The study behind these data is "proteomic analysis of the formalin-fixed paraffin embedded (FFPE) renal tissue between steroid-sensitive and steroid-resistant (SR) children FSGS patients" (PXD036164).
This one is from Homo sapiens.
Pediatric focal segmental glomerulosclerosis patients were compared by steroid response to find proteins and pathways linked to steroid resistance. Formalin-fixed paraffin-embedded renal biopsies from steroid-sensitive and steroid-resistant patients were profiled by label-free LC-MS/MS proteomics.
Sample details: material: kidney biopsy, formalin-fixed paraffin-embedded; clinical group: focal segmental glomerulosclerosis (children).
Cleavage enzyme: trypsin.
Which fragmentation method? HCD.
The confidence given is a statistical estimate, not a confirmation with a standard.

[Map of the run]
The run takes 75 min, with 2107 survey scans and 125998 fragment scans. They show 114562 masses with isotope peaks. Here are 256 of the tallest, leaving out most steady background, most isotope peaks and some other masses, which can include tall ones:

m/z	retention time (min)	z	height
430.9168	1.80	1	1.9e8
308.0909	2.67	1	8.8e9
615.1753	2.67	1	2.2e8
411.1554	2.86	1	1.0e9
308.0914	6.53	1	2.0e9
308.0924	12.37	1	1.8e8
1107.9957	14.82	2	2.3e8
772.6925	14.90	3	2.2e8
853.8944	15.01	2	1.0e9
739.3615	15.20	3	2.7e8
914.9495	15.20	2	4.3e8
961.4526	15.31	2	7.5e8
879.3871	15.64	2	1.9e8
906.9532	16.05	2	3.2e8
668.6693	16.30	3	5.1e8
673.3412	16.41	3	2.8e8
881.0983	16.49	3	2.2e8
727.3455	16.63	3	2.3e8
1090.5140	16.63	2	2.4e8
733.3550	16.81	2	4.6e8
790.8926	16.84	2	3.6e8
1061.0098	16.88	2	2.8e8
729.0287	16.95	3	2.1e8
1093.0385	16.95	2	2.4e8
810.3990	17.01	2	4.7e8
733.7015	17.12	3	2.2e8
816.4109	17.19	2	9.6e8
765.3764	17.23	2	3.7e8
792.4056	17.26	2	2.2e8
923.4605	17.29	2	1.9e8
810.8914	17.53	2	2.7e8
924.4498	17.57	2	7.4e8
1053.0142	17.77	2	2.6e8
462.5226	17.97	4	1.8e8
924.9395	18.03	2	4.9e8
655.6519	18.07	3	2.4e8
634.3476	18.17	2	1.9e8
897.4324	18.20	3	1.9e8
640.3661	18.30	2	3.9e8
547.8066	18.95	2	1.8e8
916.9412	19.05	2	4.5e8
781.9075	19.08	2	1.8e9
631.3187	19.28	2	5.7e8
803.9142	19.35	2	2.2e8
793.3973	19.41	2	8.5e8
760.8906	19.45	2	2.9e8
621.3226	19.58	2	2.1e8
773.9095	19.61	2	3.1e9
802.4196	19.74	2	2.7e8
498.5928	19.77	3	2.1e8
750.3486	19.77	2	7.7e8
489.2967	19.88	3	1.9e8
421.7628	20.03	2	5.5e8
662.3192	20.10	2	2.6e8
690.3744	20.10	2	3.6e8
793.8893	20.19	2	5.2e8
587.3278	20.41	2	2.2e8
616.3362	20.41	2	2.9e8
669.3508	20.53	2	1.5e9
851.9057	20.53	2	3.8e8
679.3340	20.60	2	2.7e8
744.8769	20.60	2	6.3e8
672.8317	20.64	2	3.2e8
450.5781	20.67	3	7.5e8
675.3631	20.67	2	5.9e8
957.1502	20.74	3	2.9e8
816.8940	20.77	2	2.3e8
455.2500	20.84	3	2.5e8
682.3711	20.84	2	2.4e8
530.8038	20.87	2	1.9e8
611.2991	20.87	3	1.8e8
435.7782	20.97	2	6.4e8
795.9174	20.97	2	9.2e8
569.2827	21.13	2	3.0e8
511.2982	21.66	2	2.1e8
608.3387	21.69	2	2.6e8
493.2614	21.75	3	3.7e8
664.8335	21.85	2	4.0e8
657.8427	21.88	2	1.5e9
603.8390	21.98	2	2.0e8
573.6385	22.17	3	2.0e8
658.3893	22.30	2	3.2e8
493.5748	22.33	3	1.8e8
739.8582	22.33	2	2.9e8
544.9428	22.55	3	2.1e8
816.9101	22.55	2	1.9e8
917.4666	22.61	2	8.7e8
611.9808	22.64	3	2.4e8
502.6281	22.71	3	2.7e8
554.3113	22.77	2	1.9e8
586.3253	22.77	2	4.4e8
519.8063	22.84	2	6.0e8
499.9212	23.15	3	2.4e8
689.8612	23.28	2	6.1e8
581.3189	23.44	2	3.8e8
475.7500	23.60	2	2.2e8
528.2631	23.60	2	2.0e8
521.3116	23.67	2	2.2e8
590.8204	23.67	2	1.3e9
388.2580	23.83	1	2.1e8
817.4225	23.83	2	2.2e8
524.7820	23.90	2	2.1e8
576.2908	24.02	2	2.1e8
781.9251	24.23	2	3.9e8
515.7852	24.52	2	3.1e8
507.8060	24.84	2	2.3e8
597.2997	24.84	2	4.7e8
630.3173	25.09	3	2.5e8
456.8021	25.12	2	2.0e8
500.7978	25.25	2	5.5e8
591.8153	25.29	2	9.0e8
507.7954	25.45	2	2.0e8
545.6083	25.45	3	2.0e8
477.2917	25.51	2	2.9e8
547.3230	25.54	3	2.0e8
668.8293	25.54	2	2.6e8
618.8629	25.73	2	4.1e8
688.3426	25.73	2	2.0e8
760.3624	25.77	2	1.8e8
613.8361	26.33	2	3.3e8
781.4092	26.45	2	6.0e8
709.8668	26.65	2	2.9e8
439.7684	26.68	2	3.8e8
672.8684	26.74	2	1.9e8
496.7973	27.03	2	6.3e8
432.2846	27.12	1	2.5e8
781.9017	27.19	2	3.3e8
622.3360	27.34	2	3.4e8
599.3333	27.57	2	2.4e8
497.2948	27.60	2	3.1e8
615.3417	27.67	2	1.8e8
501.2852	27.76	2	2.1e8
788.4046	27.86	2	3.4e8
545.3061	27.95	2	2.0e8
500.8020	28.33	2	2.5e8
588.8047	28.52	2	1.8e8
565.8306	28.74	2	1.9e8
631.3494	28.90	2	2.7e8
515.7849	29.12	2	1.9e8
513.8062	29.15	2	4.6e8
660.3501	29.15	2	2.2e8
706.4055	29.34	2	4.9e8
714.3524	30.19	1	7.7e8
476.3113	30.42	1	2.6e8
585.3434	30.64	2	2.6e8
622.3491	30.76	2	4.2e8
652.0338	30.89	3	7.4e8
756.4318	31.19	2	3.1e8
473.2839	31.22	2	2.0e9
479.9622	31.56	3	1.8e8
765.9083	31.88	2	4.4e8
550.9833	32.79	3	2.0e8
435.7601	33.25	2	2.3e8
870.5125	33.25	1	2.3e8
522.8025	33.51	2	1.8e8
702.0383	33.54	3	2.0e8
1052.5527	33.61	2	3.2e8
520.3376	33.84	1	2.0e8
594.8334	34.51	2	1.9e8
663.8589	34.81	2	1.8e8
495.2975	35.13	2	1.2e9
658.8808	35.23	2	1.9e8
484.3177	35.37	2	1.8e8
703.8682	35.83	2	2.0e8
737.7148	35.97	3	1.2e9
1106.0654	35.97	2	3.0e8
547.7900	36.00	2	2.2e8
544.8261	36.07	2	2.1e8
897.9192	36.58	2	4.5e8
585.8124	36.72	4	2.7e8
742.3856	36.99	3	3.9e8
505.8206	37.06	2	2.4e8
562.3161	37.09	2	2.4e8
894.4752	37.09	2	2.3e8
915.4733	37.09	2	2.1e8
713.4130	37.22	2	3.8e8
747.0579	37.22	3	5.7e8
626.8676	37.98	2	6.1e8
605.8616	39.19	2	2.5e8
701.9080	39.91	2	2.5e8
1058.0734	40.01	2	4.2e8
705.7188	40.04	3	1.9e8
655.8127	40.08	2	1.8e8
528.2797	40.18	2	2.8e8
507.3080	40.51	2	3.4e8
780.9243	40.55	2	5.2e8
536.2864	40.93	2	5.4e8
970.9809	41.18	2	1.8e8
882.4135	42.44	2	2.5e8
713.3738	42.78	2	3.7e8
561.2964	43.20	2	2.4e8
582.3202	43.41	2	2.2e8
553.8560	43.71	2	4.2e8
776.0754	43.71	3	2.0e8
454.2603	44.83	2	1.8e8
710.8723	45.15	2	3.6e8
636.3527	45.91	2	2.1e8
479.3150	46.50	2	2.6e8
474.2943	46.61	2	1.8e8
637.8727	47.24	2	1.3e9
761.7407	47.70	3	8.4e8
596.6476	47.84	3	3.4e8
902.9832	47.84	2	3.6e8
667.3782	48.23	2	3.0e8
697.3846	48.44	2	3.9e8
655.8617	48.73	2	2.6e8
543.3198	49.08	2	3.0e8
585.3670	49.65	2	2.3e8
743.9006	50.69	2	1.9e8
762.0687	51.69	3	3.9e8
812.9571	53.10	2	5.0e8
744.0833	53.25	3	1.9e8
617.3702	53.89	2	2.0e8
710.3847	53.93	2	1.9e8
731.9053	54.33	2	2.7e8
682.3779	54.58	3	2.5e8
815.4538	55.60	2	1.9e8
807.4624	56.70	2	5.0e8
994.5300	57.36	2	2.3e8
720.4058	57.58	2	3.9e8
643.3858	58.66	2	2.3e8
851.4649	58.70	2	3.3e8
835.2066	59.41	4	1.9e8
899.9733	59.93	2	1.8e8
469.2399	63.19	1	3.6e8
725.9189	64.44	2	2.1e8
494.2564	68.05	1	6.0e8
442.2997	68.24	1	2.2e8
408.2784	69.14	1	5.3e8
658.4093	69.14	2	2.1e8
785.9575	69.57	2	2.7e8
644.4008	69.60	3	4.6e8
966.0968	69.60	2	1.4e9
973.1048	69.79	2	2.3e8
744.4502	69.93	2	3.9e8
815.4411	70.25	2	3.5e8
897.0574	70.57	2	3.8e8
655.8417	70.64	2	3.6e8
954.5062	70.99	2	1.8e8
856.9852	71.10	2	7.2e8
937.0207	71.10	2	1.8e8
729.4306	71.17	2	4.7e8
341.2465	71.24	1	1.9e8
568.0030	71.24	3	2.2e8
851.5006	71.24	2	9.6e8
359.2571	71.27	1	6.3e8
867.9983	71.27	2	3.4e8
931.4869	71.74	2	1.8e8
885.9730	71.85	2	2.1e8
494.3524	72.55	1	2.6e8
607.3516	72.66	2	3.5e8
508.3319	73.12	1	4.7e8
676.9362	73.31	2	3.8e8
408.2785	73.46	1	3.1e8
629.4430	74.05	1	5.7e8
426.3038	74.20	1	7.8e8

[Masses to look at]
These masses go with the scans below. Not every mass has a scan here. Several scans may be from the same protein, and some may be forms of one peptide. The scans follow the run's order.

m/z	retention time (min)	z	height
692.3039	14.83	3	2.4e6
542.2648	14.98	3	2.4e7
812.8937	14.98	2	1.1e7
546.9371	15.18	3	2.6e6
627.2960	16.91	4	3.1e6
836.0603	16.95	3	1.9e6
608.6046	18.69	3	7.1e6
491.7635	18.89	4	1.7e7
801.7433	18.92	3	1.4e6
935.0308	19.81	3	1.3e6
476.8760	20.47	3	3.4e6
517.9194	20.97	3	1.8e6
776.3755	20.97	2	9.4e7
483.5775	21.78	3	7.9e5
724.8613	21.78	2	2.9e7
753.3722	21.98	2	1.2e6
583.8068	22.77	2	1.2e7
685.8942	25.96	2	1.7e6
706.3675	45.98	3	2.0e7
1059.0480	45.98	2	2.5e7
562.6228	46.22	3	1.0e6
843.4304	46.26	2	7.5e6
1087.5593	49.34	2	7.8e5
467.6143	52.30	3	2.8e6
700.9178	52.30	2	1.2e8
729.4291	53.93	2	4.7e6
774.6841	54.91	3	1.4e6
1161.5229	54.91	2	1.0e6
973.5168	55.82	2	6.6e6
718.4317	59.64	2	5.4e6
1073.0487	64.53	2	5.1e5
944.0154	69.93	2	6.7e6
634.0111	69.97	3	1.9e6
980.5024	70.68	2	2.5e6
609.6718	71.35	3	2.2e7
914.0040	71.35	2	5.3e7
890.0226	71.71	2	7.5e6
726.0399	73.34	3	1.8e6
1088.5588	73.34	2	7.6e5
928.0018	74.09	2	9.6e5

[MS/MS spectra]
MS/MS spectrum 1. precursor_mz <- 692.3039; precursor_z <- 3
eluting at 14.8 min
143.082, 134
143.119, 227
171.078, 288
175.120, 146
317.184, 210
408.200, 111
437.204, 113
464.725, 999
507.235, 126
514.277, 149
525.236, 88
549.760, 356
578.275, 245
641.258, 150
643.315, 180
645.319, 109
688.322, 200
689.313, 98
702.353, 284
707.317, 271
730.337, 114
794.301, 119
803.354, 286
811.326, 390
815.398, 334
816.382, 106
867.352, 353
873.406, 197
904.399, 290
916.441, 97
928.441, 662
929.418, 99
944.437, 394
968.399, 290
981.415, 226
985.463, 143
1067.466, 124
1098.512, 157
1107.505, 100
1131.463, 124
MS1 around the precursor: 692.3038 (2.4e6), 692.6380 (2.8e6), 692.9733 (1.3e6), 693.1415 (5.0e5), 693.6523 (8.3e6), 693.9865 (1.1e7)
Matches: no reliable match

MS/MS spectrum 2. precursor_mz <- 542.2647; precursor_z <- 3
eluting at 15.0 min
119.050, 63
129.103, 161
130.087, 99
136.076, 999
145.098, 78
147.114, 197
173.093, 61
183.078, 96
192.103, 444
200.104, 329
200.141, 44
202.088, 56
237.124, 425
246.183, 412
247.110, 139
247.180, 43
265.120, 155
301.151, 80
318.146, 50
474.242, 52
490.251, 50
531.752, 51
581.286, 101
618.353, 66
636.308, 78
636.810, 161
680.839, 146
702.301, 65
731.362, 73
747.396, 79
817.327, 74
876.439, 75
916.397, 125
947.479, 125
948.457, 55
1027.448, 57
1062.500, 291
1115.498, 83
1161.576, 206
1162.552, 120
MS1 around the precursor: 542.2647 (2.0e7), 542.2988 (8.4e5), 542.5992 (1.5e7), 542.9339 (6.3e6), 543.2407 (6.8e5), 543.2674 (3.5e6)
Matches:
#1 YTAQVDAEEKEDVK | confident, 99%
From: ATP synthase peripheral stalk subunit d, mitochondrial (ATP5PD, O75947)
Peak annotations: 129.10 [y1-H2O], 130.09 [y1-NH3], 136.08 [Y immonium], 145.10 [int. TA-CO], 147.11 [y1], 173.09 [int. TA], 200.10 [int. AQ], 237.12 [a2], 246.18 [y2], 247.11 [b2-H2O], 265.12 [b2], 301.15 [int. TAQ], 318.15 [b3-H2O], 474.24 [y8²⁺], 490.25 [y4], 531.75 [y9²⁺], 581.29 [y10²⁺], 618.35 [y5], 636.31 [y11-H2O²⁺], 636.81 [y11-NH3²⁺], 680.84 [y12²⁺], 731.36 [y13²⁺], 747.40 [y6], 876.44 [y7], 947.48 [y8], 1062.50 [y9], 1161.58 [y10]

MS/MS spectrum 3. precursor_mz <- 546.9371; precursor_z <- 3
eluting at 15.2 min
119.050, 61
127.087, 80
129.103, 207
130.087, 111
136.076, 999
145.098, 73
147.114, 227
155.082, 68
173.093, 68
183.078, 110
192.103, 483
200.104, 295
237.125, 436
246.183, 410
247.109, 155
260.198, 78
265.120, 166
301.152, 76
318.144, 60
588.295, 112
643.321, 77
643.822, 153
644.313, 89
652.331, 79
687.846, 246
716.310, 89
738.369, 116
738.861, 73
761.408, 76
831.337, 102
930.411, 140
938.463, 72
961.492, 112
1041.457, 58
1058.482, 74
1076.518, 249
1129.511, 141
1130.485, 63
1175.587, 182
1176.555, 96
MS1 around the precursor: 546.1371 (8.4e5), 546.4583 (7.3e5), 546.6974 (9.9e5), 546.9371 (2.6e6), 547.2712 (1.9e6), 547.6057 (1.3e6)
Matches:
#1 YTAQVDAEEK(me)EDVK | possible, 45%
#2 YTAQVDAEEKE(me)DVK | unlikely, 15%
#3 YTAQVDAEE(me)KEDVK | unlikely, 15%
#4 YTAQVDAEEKED(me)VK | unlikely, 10%
The doubt is over which residue is modified.
From: ATP synthase peripheral stalk subunit d, mitochondrial (ATP5PD, O75947)
Peak annotations (top candidate): 129.10 [y1-H2O], 130.09 [y1-NH3], 136.08 [Y immonium], 145.10 [int. TA-CO], 147.11 [y1], 155.08 [int. TA-H2O], 173.09 [int. TA], 200.10 [int. AQ], 237.13 [a2], 246.18 [y2], 247.11 [b2-H2O], 265.12 [b2], 301.15 [int. TAQ], 318.14 [b3-H2O], 588.30 [y10²⁺], 643.32 [y11-H2O²⁺], 652.33 [y11²⁺], 687.85 [y12²⁺], 738.37 [y13²⁺], 761.41 [y6], 961.49 [y8], 1076.52 [y9], 1175.59 [y10]

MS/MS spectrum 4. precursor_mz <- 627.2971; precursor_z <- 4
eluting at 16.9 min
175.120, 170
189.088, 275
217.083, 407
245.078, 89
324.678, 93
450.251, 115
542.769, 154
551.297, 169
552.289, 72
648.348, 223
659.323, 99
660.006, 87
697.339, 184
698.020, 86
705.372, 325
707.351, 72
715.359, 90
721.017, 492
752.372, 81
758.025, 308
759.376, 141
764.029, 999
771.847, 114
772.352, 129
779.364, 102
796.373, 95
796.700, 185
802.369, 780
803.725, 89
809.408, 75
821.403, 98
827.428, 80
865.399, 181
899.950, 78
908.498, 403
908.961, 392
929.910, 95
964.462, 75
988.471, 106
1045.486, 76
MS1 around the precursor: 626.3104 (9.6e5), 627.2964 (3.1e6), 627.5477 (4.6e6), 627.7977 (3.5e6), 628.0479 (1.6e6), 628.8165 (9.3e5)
Matches:
#1 TDEANC(cam)PTK(me)RPEEVC(cam)GPTQFR | possible, 45%
#2 TDEANC(cam)PTKRPE(me)EVC(cam)GPTQFR | unlikely, 15%
#3 TDEANC(cam)PTKRPEE(me)VC(cam)GPTQFR | unlikely, 15%
The doubt is over which residue is modified.
From: Basement membrane-specific heparan sulfate proteoglycan core protein (HSPG2, P98160), if the peptide is right
Peak annotations (top candidate): 175.12 [y1], 189.09 [a2], 217.08 [b2], 245.08 [int. DE], 324.68 [y5²⁺], 450.25 [y3], 551.30 [y4], 648.35 [y5], 659.32 [y16³⁺], 697.34 [y17³⁺], 705.37 [y6], 721.02 [y18³⁺], 764.03 [y19³⁺], 771.85 [b13²⁺], 772.35 [b13²⁺ isotope], 802.37 [y20³⁺], 809.41 [y13²⁺], 865.40 [y7], 899.95 [y15-NH3²⁺], 929.91 [b16²⁺], 964.46 [y8], 988.47 [y16²⁺], 1045.49 [y17²⁺]

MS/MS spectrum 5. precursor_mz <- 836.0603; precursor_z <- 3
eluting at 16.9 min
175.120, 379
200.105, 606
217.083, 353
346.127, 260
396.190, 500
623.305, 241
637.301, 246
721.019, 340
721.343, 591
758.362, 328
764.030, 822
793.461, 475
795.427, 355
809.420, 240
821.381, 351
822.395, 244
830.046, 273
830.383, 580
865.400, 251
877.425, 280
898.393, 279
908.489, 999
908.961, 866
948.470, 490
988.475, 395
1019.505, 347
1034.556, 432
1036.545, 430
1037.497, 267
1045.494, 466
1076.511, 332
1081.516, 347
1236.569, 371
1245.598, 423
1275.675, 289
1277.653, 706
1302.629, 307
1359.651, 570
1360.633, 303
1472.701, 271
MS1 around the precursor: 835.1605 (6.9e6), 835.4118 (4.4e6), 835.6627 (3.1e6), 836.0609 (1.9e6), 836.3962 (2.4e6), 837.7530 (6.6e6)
Matches:
#1 TDEANC(cam)PTK(me)RPEEVC(cam)GPTQFR | unlikely, 15%
#2 TDEANC(cam)PTKRPE(me)EVC(cam)GPTQFR | unlikely, 10%
#3 TDEANC(cam)PTKRPEE(me)VC(cam)GPTQFR | unlikely, 10%
The doubt is over which residue is modified.
From: Basement membrane-specific heparan sulfate proteoglycan core protein (HSPG2, P98160), if the peptide is right
Peak annotations (top candidate): 175.12 [y1], 217.08 [b2], 346.13 [b3], 721.02 [y18³⁺], 764.03 [y19³⁺], 809.42 [y13²⁺], 821.38 [b14²⁺], 830.05 [p-H2O³⁺], 830.38 [p-NH3³⁺], 865.40 [y7], 988.48 [y16²⁺], 1045.49 [y17²⁺]

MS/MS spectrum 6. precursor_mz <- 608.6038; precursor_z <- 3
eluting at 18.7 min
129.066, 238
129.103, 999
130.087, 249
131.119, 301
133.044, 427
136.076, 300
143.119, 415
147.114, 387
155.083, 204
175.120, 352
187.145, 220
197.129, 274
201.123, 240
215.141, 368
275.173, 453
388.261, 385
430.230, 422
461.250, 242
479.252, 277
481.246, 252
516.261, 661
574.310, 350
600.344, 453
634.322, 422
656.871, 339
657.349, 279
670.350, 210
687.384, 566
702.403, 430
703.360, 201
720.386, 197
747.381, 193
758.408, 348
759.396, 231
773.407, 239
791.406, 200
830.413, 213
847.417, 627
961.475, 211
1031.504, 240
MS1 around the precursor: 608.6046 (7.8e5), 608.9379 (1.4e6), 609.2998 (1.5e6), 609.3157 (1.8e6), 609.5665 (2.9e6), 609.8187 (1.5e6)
Matches:
#1 LC(cam)NEC(cam)ADGSFH(cam)LSTR | unlikely, 30%
From: Basement membrane-specific heparan sulfate proteoglycan core protein (HSPG2, P98160), if the peptide is right
Peak annotations: 133.04 [C(cam) immonium], 175.12 [y1], 481.25 [y8²⁺], 670.35 [y5], 961.48 [y8]

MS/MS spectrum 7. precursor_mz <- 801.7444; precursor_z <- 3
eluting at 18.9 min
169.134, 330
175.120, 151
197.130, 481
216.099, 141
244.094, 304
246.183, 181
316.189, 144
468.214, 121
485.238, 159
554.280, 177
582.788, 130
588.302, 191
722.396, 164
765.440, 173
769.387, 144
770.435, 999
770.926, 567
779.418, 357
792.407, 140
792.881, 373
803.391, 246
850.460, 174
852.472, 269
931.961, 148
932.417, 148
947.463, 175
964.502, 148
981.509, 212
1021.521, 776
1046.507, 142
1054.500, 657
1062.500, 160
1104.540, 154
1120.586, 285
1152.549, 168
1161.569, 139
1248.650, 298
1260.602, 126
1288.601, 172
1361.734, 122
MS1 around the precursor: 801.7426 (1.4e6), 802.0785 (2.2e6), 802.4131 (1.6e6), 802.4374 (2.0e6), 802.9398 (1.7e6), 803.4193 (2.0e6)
Matches:
#1 VPVPEDK(me)YTAQVDAEEKEDVK | unlikely, 20%
#2 VPVPE(me)DKYTAQVDAEEKEDVK | unlikely, 10%
#3 VPVPED(me)KYTAQVDAEEKEDVK | unlikely, 5%
The doubt is over which residue is modified.
From: ATP synthase peripheral stalk subunit d, mitochondrial (ATP5PD, O75947), if the peptide is right
Peak annotations (top candidate): 169.13 [a2], 197.13 [b2], 246.18 [y2], 779.42 [b7], 947.46 [y8], 1054.50 [y18²⁺], 1062.50 [y9], 1152.55 [y20²⁺], 1161.57 [y10]

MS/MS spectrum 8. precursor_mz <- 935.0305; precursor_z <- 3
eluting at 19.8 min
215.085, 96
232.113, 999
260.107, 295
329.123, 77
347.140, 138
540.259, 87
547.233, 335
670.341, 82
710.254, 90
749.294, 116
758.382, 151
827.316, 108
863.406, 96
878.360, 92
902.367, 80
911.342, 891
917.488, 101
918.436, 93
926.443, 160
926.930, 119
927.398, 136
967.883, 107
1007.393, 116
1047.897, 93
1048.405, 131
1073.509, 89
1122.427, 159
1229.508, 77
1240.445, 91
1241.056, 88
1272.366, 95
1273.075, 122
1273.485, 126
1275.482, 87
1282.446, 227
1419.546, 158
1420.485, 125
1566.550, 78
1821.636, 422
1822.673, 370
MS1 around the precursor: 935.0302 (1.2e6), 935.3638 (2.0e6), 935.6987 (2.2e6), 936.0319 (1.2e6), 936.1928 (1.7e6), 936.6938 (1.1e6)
Matches:
#1 C(cam)VSTNM(ox)C(cam)IPASFHC(cam)DEESDC(cam)PDR | confident, 99%
From: Basement membrane-specific heparan sulfate proteoglycan core protein (HSPG2, P98160)
Peak annotations: 232.11 [a2], 260.11 [b2], 329.12 [b3-H2O], 347.14 [b3], 540.26 [int. PASFH], 547.23 [y4], 710.25 [y11²⁺], 749.29 [y6], 827.32 [y13²⁺], 911.34 [y15²⁺], 967.88 [y16²⁺], 1007.39 [y8], 1047.90 [y17²⁺], 1048.41 [y17²⁺ isotope], 1122.43 [y9], 1282.45 [y10], 1566.55 [y12]

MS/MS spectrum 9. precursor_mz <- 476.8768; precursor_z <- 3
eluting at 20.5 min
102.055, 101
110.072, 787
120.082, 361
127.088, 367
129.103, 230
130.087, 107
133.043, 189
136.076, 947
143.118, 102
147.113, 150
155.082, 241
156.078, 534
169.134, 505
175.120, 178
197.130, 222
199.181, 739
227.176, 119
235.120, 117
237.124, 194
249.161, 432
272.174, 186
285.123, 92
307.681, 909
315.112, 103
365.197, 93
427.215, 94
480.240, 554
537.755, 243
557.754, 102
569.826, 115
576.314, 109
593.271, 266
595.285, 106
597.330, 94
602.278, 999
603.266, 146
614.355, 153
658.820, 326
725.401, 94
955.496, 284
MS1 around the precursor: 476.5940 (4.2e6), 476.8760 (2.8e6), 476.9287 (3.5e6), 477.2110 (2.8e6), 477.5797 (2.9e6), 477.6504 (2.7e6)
Matches:
#1 GPC(cam)PDGHFYLEH | possible, 40%
From: Basement membrane-specific heparan sulfate proteoglycan core protein (HSPG2, P98160), if the peptide is right
Peak annotations: 102.06 [E immonium], 110.07 [H immonium], 120.08 [F immonium], 127.09 [a2], 133.04 [C(cam) immonium], 136.08 [Y immonium], 155.08 [b2], 156.08 [y1], 285.12 [y2], 315.11 [b3], 557.75 [y9²⁺]

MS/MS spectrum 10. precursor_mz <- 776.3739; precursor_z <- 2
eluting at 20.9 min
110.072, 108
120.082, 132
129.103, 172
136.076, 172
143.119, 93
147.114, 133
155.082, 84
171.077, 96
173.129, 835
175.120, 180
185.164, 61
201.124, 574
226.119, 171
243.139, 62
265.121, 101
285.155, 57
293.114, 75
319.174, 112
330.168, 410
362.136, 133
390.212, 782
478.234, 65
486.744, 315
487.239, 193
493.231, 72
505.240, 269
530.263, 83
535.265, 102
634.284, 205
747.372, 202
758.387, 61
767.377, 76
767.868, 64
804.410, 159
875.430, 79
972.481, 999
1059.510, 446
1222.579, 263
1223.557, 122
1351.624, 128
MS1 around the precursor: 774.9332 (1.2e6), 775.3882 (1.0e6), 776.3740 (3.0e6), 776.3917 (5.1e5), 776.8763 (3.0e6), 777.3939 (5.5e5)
Matches:
#1 SIEYSPQLEDAGSR | confident, 99%
From: Basement membrane-specific heparan sulfate proteoglycan core protein (HSPG2, P98160)
Peak annotations: 136.08 [Y immonium], 173.13 [a2], 175.12 [y1], 201.12 [b2], 226.12 [int. PQ], 265.12 [int. EY-CO], 293.11 [int. EY], 319.17 [y3], 330.17 [b3], 390.21 [y4], 478.23 [y9-NH3²⁺], 486.74 [y9²⁺], 493.23 [b4], 505.24 [y5], 530.26 [y10²⁺], 634.28 [y6], 747.37 [y7], 875.43 [y8], 972.48 [y9], 1059.51 [y10], 1222.58 [y11], 1351.62 [y12]

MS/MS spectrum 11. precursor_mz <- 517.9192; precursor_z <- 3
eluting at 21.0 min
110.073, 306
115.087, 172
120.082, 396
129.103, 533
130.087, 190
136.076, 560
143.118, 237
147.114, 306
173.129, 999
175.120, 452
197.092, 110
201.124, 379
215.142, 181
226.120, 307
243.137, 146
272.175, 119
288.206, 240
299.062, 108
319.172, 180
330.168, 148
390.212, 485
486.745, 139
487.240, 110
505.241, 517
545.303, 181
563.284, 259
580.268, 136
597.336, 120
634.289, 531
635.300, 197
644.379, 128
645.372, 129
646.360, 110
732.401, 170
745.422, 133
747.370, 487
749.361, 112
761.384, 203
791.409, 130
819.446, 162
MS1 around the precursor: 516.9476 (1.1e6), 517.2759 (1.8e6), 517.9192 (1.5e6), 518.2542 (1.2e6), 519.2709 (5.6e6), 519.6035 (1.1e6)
The same neutral mass as scan 10, at another charge and at about the same time. The peaks in common include scan 10's b3, y1, y3, y4, y5, y6, y7 and y9²⁺.
Matches:
#1 SIEYSPQLEDAGSR | confident, 99%
From: Basement membrane-specific heparan sulfate proteoglycan core protein (HSPG2, P98160)
Peak annotations: 136.08 [Y immonium], 173.13 [a2], 175.12 [y1], 201.12 [b2], 215.14 [int. IE-CO], 226.12 [int. PQ], 243.14 [int. IE], 319.17 [y3], 330.17 [b3], 390.21 [y4], 486.75 [y9²⁺], 505.24 [y5], 580.27 [b5], 634.29 [y6], 747.37 [y7]

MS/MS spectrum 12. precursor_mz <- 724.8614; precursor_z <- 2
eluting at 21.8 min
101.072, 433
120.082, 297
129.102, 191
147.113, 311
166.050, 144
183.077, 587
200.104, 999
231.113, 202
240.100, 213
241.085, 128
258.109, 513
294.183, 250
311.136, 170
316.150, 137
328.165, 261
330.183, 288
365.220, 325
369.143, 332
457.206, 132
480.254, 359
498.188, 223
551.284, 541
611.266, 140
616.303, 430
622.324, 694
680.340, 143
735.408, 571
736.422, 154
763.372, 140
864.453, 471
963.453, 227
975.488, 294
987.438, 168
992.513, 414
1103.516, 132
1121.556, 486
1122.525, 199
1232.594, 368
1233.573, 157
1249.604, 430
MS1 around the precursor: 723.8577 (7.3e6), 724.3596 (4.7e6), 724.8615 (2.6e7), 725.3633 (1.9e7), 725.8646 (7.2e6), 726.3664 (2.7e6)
Matches:
#1 AQQEQELAADAFK | confident, 99%
From: Glucosidase 2 subunit beta (PRKCSH, P14314)
Peak annotations: 101.07 [Q immonium], 120.08 [F immonium], 129.10 [y1-H2O], 147.11 [y1], 183.08 [b2-NH3], 200.10 [b2], 240.10 [int. QE-H2O], 258.11 [int. QE], 294.18 [y2], 311.14 [b3-NH3], 328.17 [b3], 365.22 [y3], 457.21 [b4], 480.25 [y4], 551.28 [y5], 616.30 [y11-H2O²⁺], 622.32 [y6], 680.34 [y12-H2O²⁺], 735.41 [y7], 864.45 [y8], 975.49 [y9-NH3], 992.51 [y9], 1121.56 [y10], 1232.59 [y11-NH3], 1249.60 [y11]

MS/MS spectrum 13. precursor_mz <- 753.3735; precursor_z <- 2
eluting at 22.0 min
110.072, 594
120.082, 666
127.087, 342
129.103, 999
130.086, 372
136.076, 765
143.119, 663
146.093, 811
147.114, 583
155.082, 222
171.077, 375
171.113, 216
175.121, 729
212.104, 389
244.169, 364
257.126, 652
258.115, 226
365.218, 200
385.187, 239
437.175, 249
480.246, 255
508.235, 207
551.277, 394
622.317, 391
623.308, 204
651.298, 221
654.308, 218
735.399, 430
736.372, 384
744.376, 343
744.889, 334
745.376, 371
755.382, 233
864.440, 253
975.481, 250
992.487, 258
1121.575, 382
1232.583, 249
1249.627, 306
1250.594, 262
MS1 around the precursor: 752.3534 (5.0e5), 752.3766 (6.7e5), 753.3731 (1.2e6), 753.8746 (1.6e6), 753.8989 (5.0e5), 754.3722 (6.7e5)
Relative to scan 12, the neutral mass is about 57.02 Da heavier. The peaks in common include that scan's y1, y3, y4, y5, y6, y7, y8 and y11. Shifted by that mass: that scan's b2 to 257.13, b3 to 385.19.
Matches:
#1 (cam)-AQQEQELAADAFK | likely, 70%
From: Glucosidase 2 subunit beta (PRKCSH, P14314), if the peptide is right
Peak annotations: 120.08 [F immonium], 129.10 [y1-H2O], 130.09 [y1-NH3], 147.11 [y1], 257.13 [b2], 365.22 [y3], 385.19 [b3], 480.25 [y4], 551.28 [y5], 622.32 [y6], 735.40 [y7], 864.44 [y8], 975.48 [y9-NH3], 992.49 [y9], 1232.58 [y11-NH3], 1249.63 [y11]

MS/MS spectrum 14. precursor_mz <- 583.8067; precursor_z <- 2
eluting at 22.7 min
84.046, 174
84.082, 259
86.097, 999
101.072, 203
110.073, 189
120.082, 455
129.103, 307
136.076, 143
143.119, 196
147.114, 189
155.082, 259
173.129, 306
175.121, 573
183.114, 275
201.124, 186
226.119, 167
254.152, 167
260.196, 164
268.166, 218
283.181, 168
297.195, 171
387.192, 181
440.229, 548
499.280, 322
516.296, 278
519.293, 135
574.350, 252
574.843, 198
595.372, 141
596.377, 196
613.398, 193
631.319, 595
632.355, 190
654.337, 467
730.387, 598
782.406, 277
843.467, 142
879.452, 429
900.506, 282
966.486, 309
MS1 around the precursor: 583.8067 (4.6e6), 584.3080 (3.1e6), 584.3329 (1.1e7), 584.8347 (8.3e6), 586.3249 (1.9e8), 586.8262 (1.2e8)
Matches:
#1 VTSPQGFQFR | confident, 99%
From: Basement membrane-specific heparan sulfate proteoglycan core protein (HSPG2, P98160)
Peak annotations: 84.05 [Q-NH3 immonium], 101.07 [Q immonium], 120.08 [F immonium], 173.13 [a2], 175.12 [y1], 183.11 [b2-H2O], 201.12 [b2], 440.23 [y7²⁺], 654.34 [y5], 782.41 [y6], 879.45 [y7], 966.49 [y8]

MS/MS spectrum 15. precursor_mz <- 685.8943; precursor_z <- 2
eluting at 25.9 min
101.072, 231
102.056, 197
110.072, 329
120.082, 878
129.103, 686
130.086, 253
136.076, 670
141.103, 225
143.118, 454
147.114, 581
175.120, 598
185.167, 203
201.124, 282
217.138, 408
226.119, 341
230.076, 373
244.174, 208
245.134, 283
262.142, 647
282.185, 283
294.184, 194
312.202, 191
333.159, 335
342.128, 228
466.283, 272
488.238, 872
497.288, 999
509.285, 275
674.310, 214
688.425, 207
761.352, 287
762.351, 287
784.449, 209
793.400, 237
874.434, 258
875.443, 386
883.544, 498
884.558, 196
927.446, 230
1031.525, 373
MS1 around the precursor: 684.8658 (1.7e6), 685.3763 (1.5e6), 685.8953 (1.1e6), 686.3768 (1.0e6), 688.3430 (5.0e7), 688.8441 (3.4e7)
Matches:
#1 FNALK(me)VPVPEDK | unlikely, 35%
From: ATP synthase peripheral stalk subunit d, mitochondrial (ATP5PD, O75947), if the peptide is right
Peak annotations: 102.06 [E immonium], 120.08 [F immonium], 129.10 [y1-H2O], 130.09 [y1-NH3], 147.11 [y1], 262.14 [y2], 294.18 [int. PVP], 333.16 [b3], 488.24 [y4], 883.54 [b8]

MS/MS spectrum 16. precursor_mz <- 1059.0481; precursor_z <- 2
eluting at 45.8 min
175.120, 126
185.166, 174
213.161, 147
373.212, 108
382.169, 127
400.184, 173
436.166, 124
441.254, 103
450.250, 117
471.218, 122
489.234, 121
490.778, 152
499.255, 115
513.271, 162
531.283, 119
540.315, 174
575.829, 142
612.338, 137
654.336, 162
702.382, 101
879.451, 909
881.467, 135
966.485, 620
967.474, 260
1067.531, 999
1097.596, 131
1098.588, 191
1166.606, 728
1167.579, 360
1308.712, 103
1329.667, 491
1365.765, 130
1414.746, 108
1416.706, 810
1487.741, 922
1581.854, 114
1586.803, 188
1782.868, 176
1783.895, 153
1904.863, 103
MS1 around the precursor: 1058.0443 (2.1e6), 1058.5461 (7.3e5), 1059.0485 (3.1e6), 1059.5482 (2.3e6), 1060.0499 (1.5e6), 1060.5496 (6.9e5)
Against scan 14, this peptide measures about 950.48 Da heavier. The peaks in common include scan 14's y1, y5, y7 and y8.
Matches:
#1 VISSGSVASYVTSPQGFQFR | confident, 99%
From: Basement membrane-specific heparan sulfate proteoglycan core protein (HSPG2, P98160)
Peak annotations: 175.12 [y1], 185.17 [a2], 213.16 [b2], 450.25 [y3], 513.27 [b6-H2O], 531.28 [b6], 612.34 [b7-H2O], 654.34 [y5], 879.45 [y7], 966.49 [y8], 1067.53 [y9], 1166.61 [y10], 1329.67 [y11], 1416.71 [y12], 1487.74 [y13], 1586.80 [y14]

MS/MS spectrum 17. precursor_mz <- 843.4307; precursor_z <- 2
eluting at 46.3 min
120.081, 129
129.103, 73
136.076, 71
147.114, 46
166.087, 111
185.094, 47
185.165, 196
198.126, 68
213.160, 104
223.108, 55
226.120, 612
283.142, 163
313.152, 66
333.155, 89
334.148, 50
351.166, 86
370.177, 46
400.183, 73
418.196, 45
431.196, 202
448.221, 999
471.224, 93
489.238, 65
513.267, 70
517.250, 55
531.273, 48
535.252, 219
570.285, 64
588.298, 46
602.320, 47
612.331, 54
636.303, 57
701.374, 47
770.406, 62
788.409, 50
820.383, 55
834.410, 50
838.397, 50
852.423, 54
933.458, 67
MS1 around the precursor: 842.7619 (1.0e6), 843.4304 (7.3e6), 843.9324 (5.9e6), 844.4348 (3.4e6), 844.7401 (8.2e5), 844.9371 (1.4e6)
Relative to scan 16, this peptide measures about 431.23 Da lighter. The peaks in common include scan 16's b2 and b6. Moved by the same mass: that scan's y5 to 223.11 (y2 here), y7 to 448.22 (y4 here), y8 to 535.25 (y5 here), y9 to 636.30 (y6 here).
Matches:
#1 VISSGSVASYVTSPQGF | confident, 99%
From: Basement membrane-specific heparan sulfate proteoglycan core protein (HSPG2, P98160)
Peak annotations: 120.08 [F immonium], 136.08 [Y immonium], 166.09 [y1], 185.09 [int. SP], 185.17 [a2], 198.13 [int. PQ-CO], 213.16 [b2], 223.11 [y2], 226.12 [int. PQ], 283.14 [int. PQG], 313.15 [int. SPQ], 333.16 [y3-H2O], 351.17 [y3], 431.20 [y4-NH3], 448.22 [y4], 513.27 [b6-H2O], 517.25 [y5-H2O], 531.27 [b6], 535.25 [y5], 612.33 [b7-H2O], 636.30 [y6], 701.37 [b8], 770.41 [b9-H2O], 788.41 [b9], 834.41 [p-H2O²⁺], 933.46 [b10-H2O]

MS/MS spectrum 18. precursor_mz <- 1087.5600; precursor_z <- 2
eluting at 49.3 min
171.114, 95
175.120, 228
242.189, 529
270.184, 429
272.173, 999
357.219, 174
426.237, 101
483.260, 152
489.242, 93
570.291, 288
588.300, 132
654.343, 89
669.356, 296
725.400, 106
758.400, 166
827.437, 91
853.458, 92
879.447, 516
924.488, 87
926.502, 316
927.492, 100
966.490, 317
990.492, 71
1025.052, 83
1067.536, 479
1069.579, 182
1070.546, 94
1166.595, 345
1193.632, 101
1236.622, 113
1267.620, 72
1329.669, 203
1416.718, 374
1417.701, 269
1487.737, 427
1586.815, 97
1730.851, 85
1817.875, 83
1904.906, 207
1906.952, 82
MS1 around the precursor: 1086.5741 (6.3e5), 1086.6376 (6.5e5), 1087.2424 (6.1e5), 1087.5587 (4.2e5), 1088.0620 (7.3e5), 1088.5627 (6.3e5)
Compared with scan 16, this peptide measures about 57.02 Da heavier. The peaks in common include scan 16's y7, y8, y9, y10, y11, y12, y13 and y14. Moved by the same mass: scan 16's b2 to 270.18, b6 to 588.30.
Matches:
#1 (cam)-VISSGSVASYVTSPQGFQFR | likely, 65%
From: Basement membrane-specific heparan sulfate proteoglycan core protein (HSPG2, P98160), if the peptide is right
Peak annotations: 171.11 [int. VA], 175.12 [y1], 242.19 [a2], 270.18 [b2], 357.22 [b3], 426.24 [b4-H2O], 483.26 [b5-H2O], 570.29 [b6-H2O], 588.30 [b6], 654.34 [y5], 669.36 [b7-H2O], 758.40 [b8], 827.44 [b9-H2O], 879.45 [y7], 966.49 [y8], 990.49 [b10-H2O], 1067.54 [y9], 1166.60 [y10], 1329.67 [y11], 1416.72 [y12], 1487.74 [y13], 1586.82 [y14], 1730.85 [y16], 1817.88 [y17], 1904.91 [y18]

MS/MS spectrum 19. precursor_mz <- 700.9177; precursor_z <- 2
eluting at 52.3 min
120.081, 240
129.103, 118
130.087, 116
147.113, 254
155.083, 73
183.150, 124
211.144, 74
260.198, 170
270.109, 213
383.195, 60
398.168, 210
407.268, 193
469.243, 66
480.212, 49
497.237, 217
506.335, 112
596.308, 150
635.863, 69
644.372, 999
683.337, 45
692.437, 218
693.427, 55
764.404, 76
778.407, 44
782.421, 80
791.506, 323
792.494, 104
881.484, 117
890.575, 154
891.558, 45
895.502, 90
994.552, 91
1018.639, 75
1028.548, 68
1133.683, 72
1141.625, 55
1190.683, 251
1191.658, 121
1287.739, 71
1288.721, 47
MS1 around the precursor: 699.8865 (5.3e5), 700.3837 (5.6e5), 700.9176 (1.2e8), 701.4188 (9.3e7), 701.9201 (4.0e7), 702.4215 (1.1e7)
Matches:
#1 IPGDQVVSVVFIK | confident, 99%
From: Basement membrane-specific heparan sulfate proteoglycan core protein (HSPG2, P98160)
Peak annotations: 120.08 [F immonium], 129.10 [y1-H2O], 130.09 [y1-NH3], 147.11 [y1], 155.08 [int. PG], 183.15 [a2], 211.14 [b2], 260.20 [y2], 270.11 [int. PGD], 383.20 [b4], 398.17 [int. PGDQ], 407.27 [y3], 497.24 [int. PGDQV], 506.34 [y4], 596.31 [int. PGDQVV], 635.86 [y12-NH3²⁺], 644.37 [y12²⁺], 692.44 [y6], 778.41 [b8-H2O], 791.51 [y7], 890.58 [y8], 895.50 [b9], 994.55 [b10], 1018.64 [y9], 1141.63 [b11], 1190.68 [y11], 1287.74 [y12]

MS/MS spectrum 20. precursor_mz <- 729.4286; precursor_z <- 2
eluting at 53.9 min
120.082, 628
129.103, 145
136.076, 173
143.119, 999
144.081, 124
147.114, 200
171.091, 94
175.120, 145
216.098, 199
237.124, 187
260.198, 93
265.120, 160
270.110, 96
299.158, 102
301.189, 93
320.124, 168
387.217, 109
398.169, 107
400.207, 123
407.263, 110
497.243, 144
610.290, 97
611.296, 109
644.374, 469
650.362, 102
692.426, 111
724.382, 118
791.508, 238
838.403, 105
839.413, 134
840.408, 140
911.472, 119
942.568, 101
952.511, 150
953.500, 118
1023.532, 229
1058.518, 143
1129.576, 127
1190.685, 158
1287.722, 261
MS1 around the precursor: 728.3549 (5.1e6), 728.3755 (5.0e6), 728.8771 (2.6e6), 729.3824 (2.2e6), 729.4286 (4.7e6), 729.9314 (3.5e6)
Against scan 19, this peptide measures about 57.02 Da heavier. Shared peaks include that scan's y1, y2, y3, y6, y7, y11, y12 and y12²⁺. Shifted by that mass: that scan's b9 to 952.51.
Matches:
#1 (cam)-IPGDQVVSVVFIK | probable, 90%
From: Basement membrane-specific heparan sulfate proteoglycan core protein (HSPG2, P98160)
Peak annotations: 120.08 [F immonium], 129.10 [y1-H2O], 143.12 [a1], 147.11 [y1], 260.20 [y2], 270.11 [int. PGD], 398.17 [int. PGDQ], 407.26 [y3], 644.37 [y12²⁺], 692.43 [y6], 791.51 [y7], 952.51 [b9], 1190.69 [y11], 1287.72 [y12]

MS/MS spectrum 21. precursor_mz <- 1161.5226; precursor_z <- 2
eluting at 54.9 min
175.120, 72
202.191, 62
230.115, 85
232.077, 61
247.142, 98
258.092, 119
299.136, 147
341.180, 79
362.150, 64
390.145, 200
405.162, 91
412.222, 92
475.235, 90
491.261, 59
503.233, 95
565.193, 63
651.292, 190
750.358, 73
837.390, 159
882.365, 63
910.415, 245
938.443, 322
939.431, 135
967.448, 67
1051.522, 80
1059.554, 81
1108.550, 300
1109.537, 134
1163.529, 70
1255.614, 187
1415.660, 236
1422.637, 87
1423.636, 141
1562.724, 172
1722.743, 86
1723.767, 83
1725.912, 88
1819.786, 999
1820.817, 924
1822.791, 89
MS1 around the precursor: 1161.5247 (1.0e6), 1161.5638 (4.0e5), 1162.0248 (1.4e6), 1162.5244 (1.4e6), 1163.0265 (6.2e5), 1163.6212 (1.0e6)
Matches:
#1 SAAC(cam)LPC(cam)FC(cam)FGITSVC(cam)QSTR | confident, 99%
From: Basement membrane-specific heparan sulfate proteoglycan core protein (HSPG2, P98160)
Peak annotations: 175.12 [y1], 230.12 [b3], 232.08 [int. AC(cam)], 258.09 [int. PC(cam)], 362.15 [a4], 390.15 [b4], 405.16 [int. PC(cam)F], 475.24 [a5], 491.26 [y4], 503.23 [b5], 565.19 [int. PC(cam)FC(cam)], 651.29 [y5], 750.36 [y6], 837.39 [y7], 910.42 [y15²⁺], 938.44 [y8], 1051.52 [y9], 1108.55 [y10], 1255.61 [y11], 1415.66 [y12], 1562.72 [y13], 1722.74 [y14], 1819.79 [y15]

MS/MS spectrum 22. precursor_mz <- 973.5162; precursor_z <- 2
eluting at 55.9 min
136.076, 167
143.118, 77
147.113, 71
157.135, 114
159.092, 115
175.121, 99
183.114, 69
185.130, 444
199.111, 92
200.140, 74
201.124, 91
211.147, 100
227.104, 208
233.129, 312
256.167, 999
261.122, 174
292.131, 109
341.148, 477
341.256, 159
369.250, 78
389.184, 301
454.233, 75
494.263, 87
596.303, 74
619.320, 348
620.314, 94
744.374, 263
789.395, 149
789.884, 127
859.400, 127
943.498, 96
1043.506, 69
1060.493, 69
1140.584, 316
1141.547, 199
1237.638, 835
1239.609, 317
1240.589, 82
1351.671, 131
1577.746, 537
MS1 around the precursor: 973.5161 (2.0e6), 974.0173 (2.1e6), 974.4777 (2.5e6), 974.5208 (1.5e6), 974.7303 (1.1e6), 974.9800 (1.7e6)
Matches: no reliable match

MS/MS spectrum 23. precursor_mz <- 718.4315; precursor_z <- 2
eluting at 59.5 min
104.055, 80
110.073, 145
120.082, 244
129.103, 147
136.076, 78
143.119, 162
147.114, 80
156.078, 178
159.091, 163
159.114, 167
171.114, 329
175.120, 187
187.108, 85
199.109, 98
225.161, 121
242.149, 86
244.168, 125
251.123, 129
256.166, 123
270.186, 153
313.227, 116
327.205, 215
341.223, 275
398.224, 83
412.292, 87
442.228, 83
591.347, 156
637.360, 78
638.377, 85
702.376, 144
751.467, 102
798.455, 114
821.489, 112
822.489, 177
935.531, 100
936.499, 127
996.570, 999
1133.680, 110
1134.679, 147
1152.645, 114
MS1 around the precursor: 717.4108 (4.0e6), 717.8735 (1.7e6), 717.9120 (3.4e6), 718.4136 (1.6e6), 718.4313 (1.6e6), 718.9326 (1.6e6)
Matches:
#1 VAIGVPTPIINWR | confident, 99%
From: Basement membrane-specific heparan sulfate proteoglycan core protein (HSPG2, P98160)
Peak annotations: 143.12 [a2], 159.09 [W immonium], 171.11 [b2], 175.12 [y1], 242.15 [int. AIG], 313.23 [a4], 341.22 [b4], 638.38 [b7], 798.46 [y6], 996.57 [y8], 1152.65 [y10]

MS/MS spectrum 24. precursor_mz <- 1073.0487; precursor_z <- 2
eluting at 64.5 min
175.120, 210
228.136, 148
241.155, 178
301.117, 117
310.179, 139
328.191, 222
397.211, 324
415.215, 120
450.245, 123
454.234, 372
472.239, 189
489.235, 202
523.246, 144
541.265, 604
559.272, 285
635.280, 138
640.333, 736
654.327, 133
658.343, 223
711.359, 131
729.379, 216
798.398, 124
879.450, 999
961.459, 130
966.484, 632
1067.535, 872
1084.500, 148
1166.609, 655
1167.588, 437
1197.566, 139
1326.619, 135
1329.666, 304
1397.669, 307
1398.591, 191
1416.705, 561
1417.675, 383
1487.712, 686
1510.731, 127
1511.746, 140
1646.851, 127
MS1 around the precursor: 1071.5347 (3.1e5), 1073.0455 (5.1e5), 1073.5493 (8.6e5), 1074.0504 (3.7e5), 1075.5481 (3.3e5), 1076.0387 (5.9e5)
Compared with scan 16, this peptide measures about 28.00 Da heavier. Recurring here: that scan's y5, y7, y8, y9, y10, y11, y12 and y13. Shifted by that mass: that scan's b2 to 241.16, b6 to 559.27.
Matches:
#1 (fo)-VISSGSVASYVTSPQGFQFR | probable, 90%
From: Basement membrane-specific heparan sulfate proteoglycan core protein (HSPG2, P98160)
Peak annotations: 175.12 [y1], 241.16 [b2], 310.18 [b3-H2O], 328.19 [b3], 397.21 [b4-H2O], 415.22 [b4], 450.25 [y3], 454.23 [b5-H2O], 472.24 [b5], 541.27 [b6-H2O], 559.27 [b6], 640.33 [b7-H2O], 654.33 [y5], 658.34 [b7], 711.36 [b8-H2O], 729.38 [b8], 798.40 [b9-H2O], 879.45 [y7], 961.46 [b10-H2O], 966.48 [y8], 1067.54 [y9], 1166.61 [y10], 1329.67 [y11], 1416.71 [y12], 1487.71 [y13]

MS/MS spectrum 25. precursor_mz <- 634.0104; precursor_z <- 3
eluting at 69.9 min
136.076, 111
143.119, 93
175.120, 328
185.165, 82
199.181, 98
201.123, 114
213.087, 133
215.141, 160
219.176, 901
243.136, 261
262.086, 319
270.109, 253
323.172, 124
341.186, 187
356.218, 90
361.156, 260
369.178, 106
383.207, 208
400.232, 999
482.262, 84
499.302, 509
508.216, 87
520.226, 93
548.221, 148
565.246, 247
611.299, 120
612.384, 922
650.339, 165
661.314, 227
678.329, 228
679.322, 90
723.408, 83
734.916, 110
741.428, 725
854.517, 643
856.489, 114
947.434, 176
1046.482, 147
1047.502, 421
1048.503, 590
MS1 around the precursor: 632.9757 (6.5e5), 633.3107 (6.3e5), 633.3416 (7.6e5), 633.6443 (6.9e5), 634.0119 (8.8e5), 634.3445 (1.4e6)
Matches:
#1 (cam)-GM(ox)VFGIPDGVLELVPQR | probable, 85%
From: Basement membrane-specific heparan sulfate proteoglycan core protein (HSPG2, P98160)
Peak annotations: 175.12 [y1], 213.09 [int. PD], 215.14 [int. LE-CO], 243.14 [int. LE], 262.09 [b2], 270.11 [int. PDG], 356.22 [int. LEL], 361.16 [b3], 369.18 [int. PDGV], 383.21 [y3-NH3], 400.23 [y3], 482.26 [int. PDGVL], 499.30 [y4], 565.25 [b5], 612.38 [y5], 650.34 [a6], 678.33 [b6], 723.41 [y6-H2O], 741.43 [y6], 854.52 [y7], 947.43 [b9]

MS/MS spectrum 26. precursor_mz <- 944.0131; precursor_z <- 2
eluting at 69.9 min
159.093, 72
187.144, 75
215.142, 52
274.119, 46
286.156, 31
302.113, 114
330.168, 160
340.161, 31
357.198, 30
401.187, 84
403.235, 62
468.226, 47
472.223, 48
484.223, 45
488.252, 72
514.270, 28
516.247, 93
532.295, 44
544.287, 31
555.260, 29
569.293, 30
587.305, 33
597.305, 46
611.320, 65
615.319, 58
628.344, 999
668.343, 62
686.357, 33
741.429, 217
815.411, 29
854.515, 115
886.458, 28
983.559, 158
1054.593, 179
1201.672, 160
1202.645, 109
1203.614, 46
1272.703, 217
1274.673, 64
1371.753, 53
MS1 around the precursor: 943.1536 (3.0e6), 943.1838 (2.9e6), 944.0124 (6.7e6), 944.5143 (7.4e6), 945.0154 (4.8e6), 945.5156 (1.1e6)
Matches: unknown

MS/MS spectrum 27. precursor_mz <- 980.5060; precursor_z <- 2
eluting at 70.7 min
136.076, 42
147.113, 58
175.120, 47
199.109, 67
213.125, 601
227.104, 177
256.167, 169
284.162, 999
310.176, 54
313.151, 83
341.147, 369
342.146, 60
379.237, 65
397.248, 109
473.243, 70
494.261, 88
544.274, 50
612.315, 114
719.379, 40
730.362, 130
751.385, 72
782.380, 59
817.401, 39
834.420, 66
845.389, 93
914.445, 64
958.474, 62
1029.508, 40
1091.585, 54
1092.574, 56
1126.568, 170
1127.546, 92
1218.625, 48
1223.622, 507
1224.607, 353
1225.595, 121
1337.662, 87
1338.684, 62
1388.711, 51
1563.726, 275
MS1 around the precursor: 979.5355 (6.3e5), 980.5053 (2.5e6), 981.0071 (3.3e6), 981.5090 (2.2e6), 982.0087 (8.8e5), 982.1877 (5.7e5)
Matches:
#1 (fo)-LAALPENPPAIDWAYYK | probable, 85%
From: ATP synthase peripheral stalk subunit d, mitochondrial (ATP5PD, O75947)
Peak annotations: 136.08 [Y immonium], 147.11 [y1], 199.11 [int. PE-CO], 213.13 [b2], 227.10 [int. PE], 256.17 [a3], 284.16 [b3], 310.18 [y2], 341.15 [int. PEN], 379.24 [b4-H2O], 397.25 [b4], 473.24 [y3], 494.26 [int. PPAID], 544.27 [y4], 612.32 [y10²⁺], 719.38 [b7-H2O], 730.36 [y5], 782.38 [y13²⁺], 817.40 [b8-NH3], 845.39 [y6], 958.47 [y7], 1029.51 [y8], 1126.57 [y9], 1223.62 [y10], 1337.66 [y11]

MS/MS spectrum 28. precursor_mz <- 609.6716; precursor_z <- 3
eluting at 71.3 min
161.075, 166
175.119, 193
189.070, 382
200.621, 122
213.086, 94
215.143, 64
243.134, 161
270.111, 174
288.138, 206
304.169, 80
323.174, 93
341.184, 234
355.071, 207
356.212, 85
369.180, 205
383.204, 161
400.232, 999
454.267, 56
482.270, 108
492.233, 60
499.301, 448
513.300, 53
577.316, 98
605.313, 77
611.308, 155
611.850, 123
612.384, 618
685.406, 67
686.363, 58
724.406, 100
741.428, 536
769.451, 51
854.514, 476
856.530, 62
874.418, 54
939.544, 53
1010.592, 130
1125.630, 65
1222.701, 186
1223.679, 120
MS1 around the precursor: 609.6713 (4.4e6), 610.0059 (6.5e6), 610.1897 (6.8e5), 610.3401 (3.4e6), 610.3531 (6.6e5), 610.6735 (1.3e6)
Against scan 25, this peptide measures about 73.02 Da lighter. Recurring here: scan 25's y1, y3, y4, y5, y6 and y7. Moved by the same mass: scan 25's b2 to 189.07, b3 to 288.14, b5 to 492.23, b6 to 605.31, b9 to 874.42.
Matches:
#1 GMVFGIPDGVLELVPQR | confident, 99%
From: Basement membrane-specific heparan sulfate proteoglycan core protein (HSPG2, P98160)
Peak annotations: 161.08 [a2], 175.12 [y1], 189.07 [b2], 200.62 [y3²⁺], 213.09 [int. PD], 243.13 [int. LE], 270.11 [int. PDG], 288.14 [b3], 304.17 [int. VFG], 369.18 [int. PDGV], 383.20 [y3-NH3], 400.23 [y3], 482.27 [y4-NH3], 492.23 [b5], 499.30 [y4], 577.32 [a6], 605.31 [b6], 611.31 [int. PDGVLE], 611.85 [y11²⁺], 612.38 [y5], 724.41 [y6-NH3], 741.43 [y6], 854.51 [y7], 874.42 [b9], 1010.59 [y9], 1125.63 [y10], 1222.70 [y11]

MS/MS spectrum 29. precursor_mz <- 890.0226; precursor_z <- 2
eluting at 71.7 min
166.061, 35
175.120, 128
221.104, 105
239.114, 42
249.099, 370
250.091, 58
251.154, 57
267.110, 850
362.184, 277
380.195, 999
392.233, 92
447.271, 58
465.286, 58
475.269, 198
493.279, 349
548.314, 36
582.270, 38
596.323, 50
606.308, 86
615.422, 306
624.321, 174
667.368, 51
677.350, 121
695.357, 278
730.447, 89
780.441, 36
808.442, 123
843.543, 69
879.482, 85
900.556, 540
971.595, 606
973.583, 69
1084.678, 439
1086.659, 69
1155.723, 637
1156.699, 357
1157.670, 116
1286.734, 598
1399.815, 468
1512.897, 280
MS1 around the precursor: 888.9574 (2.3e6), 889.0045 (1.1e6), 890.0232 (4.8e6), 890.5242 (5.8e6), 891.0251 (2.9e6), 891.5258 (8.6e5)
Matches:
#1 EHLLMALAGIDTLLIR | confident, 99%
From: Basement membrane-specific heparan sulfate proteoglycan core protein (HSPG2, P98160)
Peak annotations: 175.12 [y1], 239.11 [a2], 249.10 [b2-H2O], 251.15 [int. HL], 267.11 [b2], 362.18 [b3-H2O], 380.20 [b3], 465.29 [a4], 475.27 [b4-H2O], 493.28 [b4], 596.32 [a5], 606.31 [b5-H2O], 615.42 [y5], 624.32 [b5], 667.37 [a6], 677.35 [b6-H2O], 695.36 [b6], 730.45 [y6], 808.44 [b7], 879.48 [b8], 900.56 [y8], 971.60 [y9], 1084.68 [y10], 1155.72 [y11]

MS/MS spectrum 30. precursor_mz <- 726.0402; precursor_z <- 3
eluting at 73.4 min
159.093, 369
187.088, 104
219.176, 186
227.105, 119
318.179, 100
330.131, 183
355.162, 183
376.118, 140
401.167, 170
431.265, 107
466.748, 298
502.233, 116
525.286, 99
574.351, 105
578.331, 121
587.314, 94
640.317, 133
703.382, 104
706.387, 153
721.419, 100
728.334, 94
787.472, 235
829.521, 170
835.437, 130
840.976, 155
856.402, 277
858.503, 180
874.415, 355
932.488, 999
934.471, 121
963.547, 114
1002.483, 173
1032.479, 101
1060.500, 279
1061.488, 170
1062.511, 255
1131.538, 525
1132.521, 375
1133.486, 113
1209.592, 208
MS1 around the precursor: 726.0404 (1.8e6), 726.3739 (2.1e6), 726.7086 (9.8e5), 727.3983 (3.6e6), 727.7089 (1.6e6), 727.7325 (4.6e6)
Matches:
#1 (fo)-FLVHDSFWALPEQFLGNK | likely, 80%
From: Basement membrane-specific heparan sulfate proteoglycan core protein (HSPG2, P98160), if the peptide is right
Peak annotations: 159.09 [W immonium], 227.11 [int. PE], 318.18 [y3], 355.16 [int. PEQ], 431.27 [y4], 466.75 [y8²⁺], 502.23 [int. PEQF], 525.29 [b4], 578.33 [y5], 640.32 [b5], 706.39 [y6], 835.44 [y7], 856.40 [b7-H2O], 874.42 [b7], 932.49 [y8], 1060.50 [b8], 1131.54 [b9]

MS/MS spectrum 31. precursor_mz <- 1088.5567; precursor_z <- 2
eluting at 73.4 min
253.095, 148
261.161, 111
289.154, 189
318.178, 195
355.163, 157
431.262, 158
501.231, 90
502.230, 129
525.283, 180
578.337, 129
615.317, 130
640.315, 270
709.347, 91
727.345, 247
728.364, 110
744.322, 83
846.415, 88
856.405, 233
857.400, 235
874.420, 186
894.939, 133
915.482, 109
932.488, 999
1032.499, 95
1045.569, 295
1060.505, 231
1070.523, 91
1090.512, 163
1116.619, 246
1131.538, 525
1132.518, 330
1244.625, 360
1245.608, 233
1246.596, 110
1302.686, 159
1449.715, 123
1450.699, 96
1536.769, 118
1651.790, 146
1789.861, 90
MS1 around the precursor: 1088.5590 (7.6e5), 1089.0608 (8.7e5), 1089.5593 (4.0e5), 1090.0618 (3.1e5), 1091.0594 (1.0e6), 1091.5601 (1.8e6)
Matches:
#1 (fo)-FLVHDSFWALPEQFLGNK | probable, 90%
From: Basement membrane-specific heparan sulfate proteoglycan core protein (HSPG2, P98160)
Peak annotations: 253.10 [int. HD], 261.16 [y2], 289.15 [b2], 318.18 [y3], 355.16 [int. PEQ], 431.26 [y4], 502.23 [int. PEQF], 525.28 [b4], 578.34 [y5], 615.32 [int. PEQFL], 640.32 [b5], 727.35 [b6], 846.42 [a7], 856.41 [b7-H2O], 874.42 [b7], 894.94 [y15²⁺], 932.49 [y8], 1032.50 [a8], 1045.57 [y9], 1060.51 [b8], 1116.62 [y10], 1131.54 [b9], 1244.63 [b10], 1302.69 [y11], 1536.77 [y13], 1651.79 [y14]

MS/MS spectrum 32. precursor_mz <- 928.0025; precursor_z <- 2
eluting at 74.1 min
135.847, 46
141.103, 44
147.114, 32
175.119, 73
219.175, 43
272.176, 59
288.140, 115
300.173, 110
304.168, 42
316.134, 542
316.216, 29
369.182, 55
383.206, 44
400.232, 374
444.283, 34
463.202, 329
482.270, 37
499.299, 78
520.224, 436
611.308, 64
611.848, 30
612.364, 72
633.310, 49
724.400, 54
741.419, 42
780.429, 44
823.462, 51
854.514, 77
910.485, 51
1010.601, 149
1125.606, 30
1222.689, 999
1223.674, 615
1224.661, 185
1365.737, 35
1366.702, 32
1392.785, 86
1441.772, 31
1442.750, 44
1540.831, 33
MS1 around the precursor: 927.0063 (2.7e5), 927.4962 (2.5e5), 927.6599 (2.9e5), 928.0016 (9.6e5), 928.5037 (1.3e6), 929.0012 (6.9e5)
Relative to scan 28, the neutral mass is about 28.00 Da heavier. The peaks in common include scan 28's y1, y3, y4, y6, y7, y9, y11 and y11²⁺. Moved by the same mass: scan 28's b3 to 316.13, b5 to 520.22, b6 to 633.31.
Matches:
#1 (fo)-GMVFGIPDGVLELVPQR | probable, 90%
From: Basement membrane-specific heparan sulfate proteoglycan core protein (HSPG2, P98160)
Peak annotations: 175.12 [y1], 288.14 [a3], 304.17 [int. VFG], 316.13 [b3], 383.21 [y3-NH3], 400.23 [y3], 463.20 [b4], 482.27 [y4-NH3], 499.30 [y4], 520.22 [b5], 611.31 [int. PDGVLE], 611.85 [y11²⁺], 633.31 [b6], 724.40 [y6-NH3], 741.42 [y6], 854.51 [y7], 1010.60 [y9], 1222.69 [y11], 1392.79 [y13]

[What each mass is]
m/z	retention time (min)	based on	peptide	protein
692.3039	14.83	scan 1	no label	-
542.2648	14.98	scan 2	YTAQVDAEEKEDVK	ATP5PD
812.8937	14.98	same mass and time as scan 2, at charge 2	YTAQVDAEEKEDVK	ATP5PD
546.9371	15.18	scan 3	YTAQVDAEEK(me)EDVK (site uncertain)	ATP5PD
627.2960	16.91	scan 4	TDEANC(cam)PTK(me)RPEEVC(cam)GPTQFR (only a guess)	HSPG2, if the peptide is right
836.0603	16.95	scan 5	TDEANC(cam)PTK(me)RPEEVC(cam)GPTQFR (only a guess)	HSPG2, if the peptide is right
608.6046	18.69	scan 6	LC(cam)NEC(cam)ADGSFH(cam)LSTR (only a guess)	HSPG2, if the peptide is right
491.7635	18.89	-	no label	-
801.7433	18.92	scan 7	VPVPEDK(me)YTAQVDAEEKEDVK (only a guess)	ATP5PD, if the peptide is right
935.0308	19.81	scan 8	C(cam)VSTNM(ox)C(cam)IPASFHC(cam)DEESDC(cam)PDR	HSPG2
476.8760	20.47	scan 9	GPC(cam)PDGHFYLEH (only a guess)	HSPG2, if the peptide is right
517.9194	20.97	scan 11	SIEYSPQLEDAGSR	HSPG2
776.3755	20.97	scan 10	SIEYSPQLEDAGSR	HSPG2
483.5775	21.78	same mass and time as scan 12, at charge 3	AQQEQELAADAFK	PRKCSH
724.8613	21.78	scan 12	AQQEQELAADAFK	PRKCSH
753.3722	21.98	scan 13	(cam)-AQQEQELAADAFK (uncertain)	PRKCSH, if the peptide is right
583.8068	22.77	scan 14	VTSPQGFQFR	HSPG2
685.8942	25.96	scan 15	FNALK(me)VPVPEDK (only a guess)	ATP5PD, if the peptide is right
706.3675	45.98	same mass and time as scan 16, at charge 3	VISSGSVASYVTSPQGFQFR	HSPG2
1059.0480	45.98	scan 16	VISSGSVASYVTSPQGFQFR	HSPG2
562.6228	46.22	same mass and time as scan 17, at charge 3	VISSGSVASYVTSPQGF	HSPG2
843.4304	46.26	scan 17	VISSGSVASYVTSPQGF	HSPG2
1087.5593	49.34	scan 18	(cam)-VISSGSVASYVTSPQGFQFR (uncertain)	HSPG2, if the peptide is right
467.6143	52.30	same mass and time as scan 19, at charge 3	IPGDQVVSVVFIK	HSPG2
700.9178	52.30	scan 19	IPGDQVVSVVFIK	HSPG2
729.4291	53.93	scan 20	(cam)-IPGDQVVSVVFIK	HSPG2
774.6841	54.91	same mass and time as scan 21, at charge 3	SAAC(cam)LPC(cam)FC(cam)FGITSVC(cam)QSTR	HSPG2
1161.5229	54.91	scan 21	SAAC(cam)LPC(cam)FC(cam)FGITSVC(cam)QSTR	HSPG2
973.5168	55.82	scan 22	no label	-
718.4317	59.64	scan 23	VAIGVPTPIINWR	HSPG2
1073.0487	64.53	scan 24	(fo)-VISSGSVASYVTSPQGFQFR	HSPG2
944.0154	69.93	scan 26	no label	-
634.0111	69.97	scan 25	(cam)-GM(ox)VFGIPDGVLELVPQR	HSPG2
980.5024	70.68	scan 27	(fo)-LAALPENPPAIDWAYYK	ATP5PD
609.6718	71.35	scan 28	GMVFGIPDGVLELVPQR	HSPG2
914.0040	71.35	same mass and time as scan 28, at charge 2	GMVFGIPDGVLELVPQR	HSPG2
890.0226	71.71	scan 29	EHLLMALAGIDTLLIR	HSPG2
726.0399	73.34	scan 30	(fo)-FLVHDSFWALPEQFLGNK (uncertain)	HSPG2, if the peptide is right
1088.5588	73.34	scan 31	(fo)-FLVHDSFWALPEQFLGNK	HSPG2
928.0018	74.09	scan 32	(fo)-GMVFGIPDGVLELVPQR	HSPG2

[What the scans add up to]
- Scans 2, 3 and 27: 2 peptides of ATP synthase peripheral stalk subunit d, mitochondrial (ATP5PD, O75947). These scans cover residues 42-58 and 86-99 of its 161 residues. Scans 7 and 15 may belong here too.
- Scans 8, 10, 11, 14, 16, 17, 19, 20, 21, 23, 24, 25, 28, 29, 31 and 32: 11 peptides of Basement membrane-specific heparan sulfate proteoglycan core protein (HSPG2, P98160). These scans cover residues 93-106, 126-138, 168-187, 375-397, 429-441, 486-502, 515-534, 589-606 and 1075-1090 of its 4391 residues. Scans 4, 5, 6, 9, 18 and 30 may belong here too.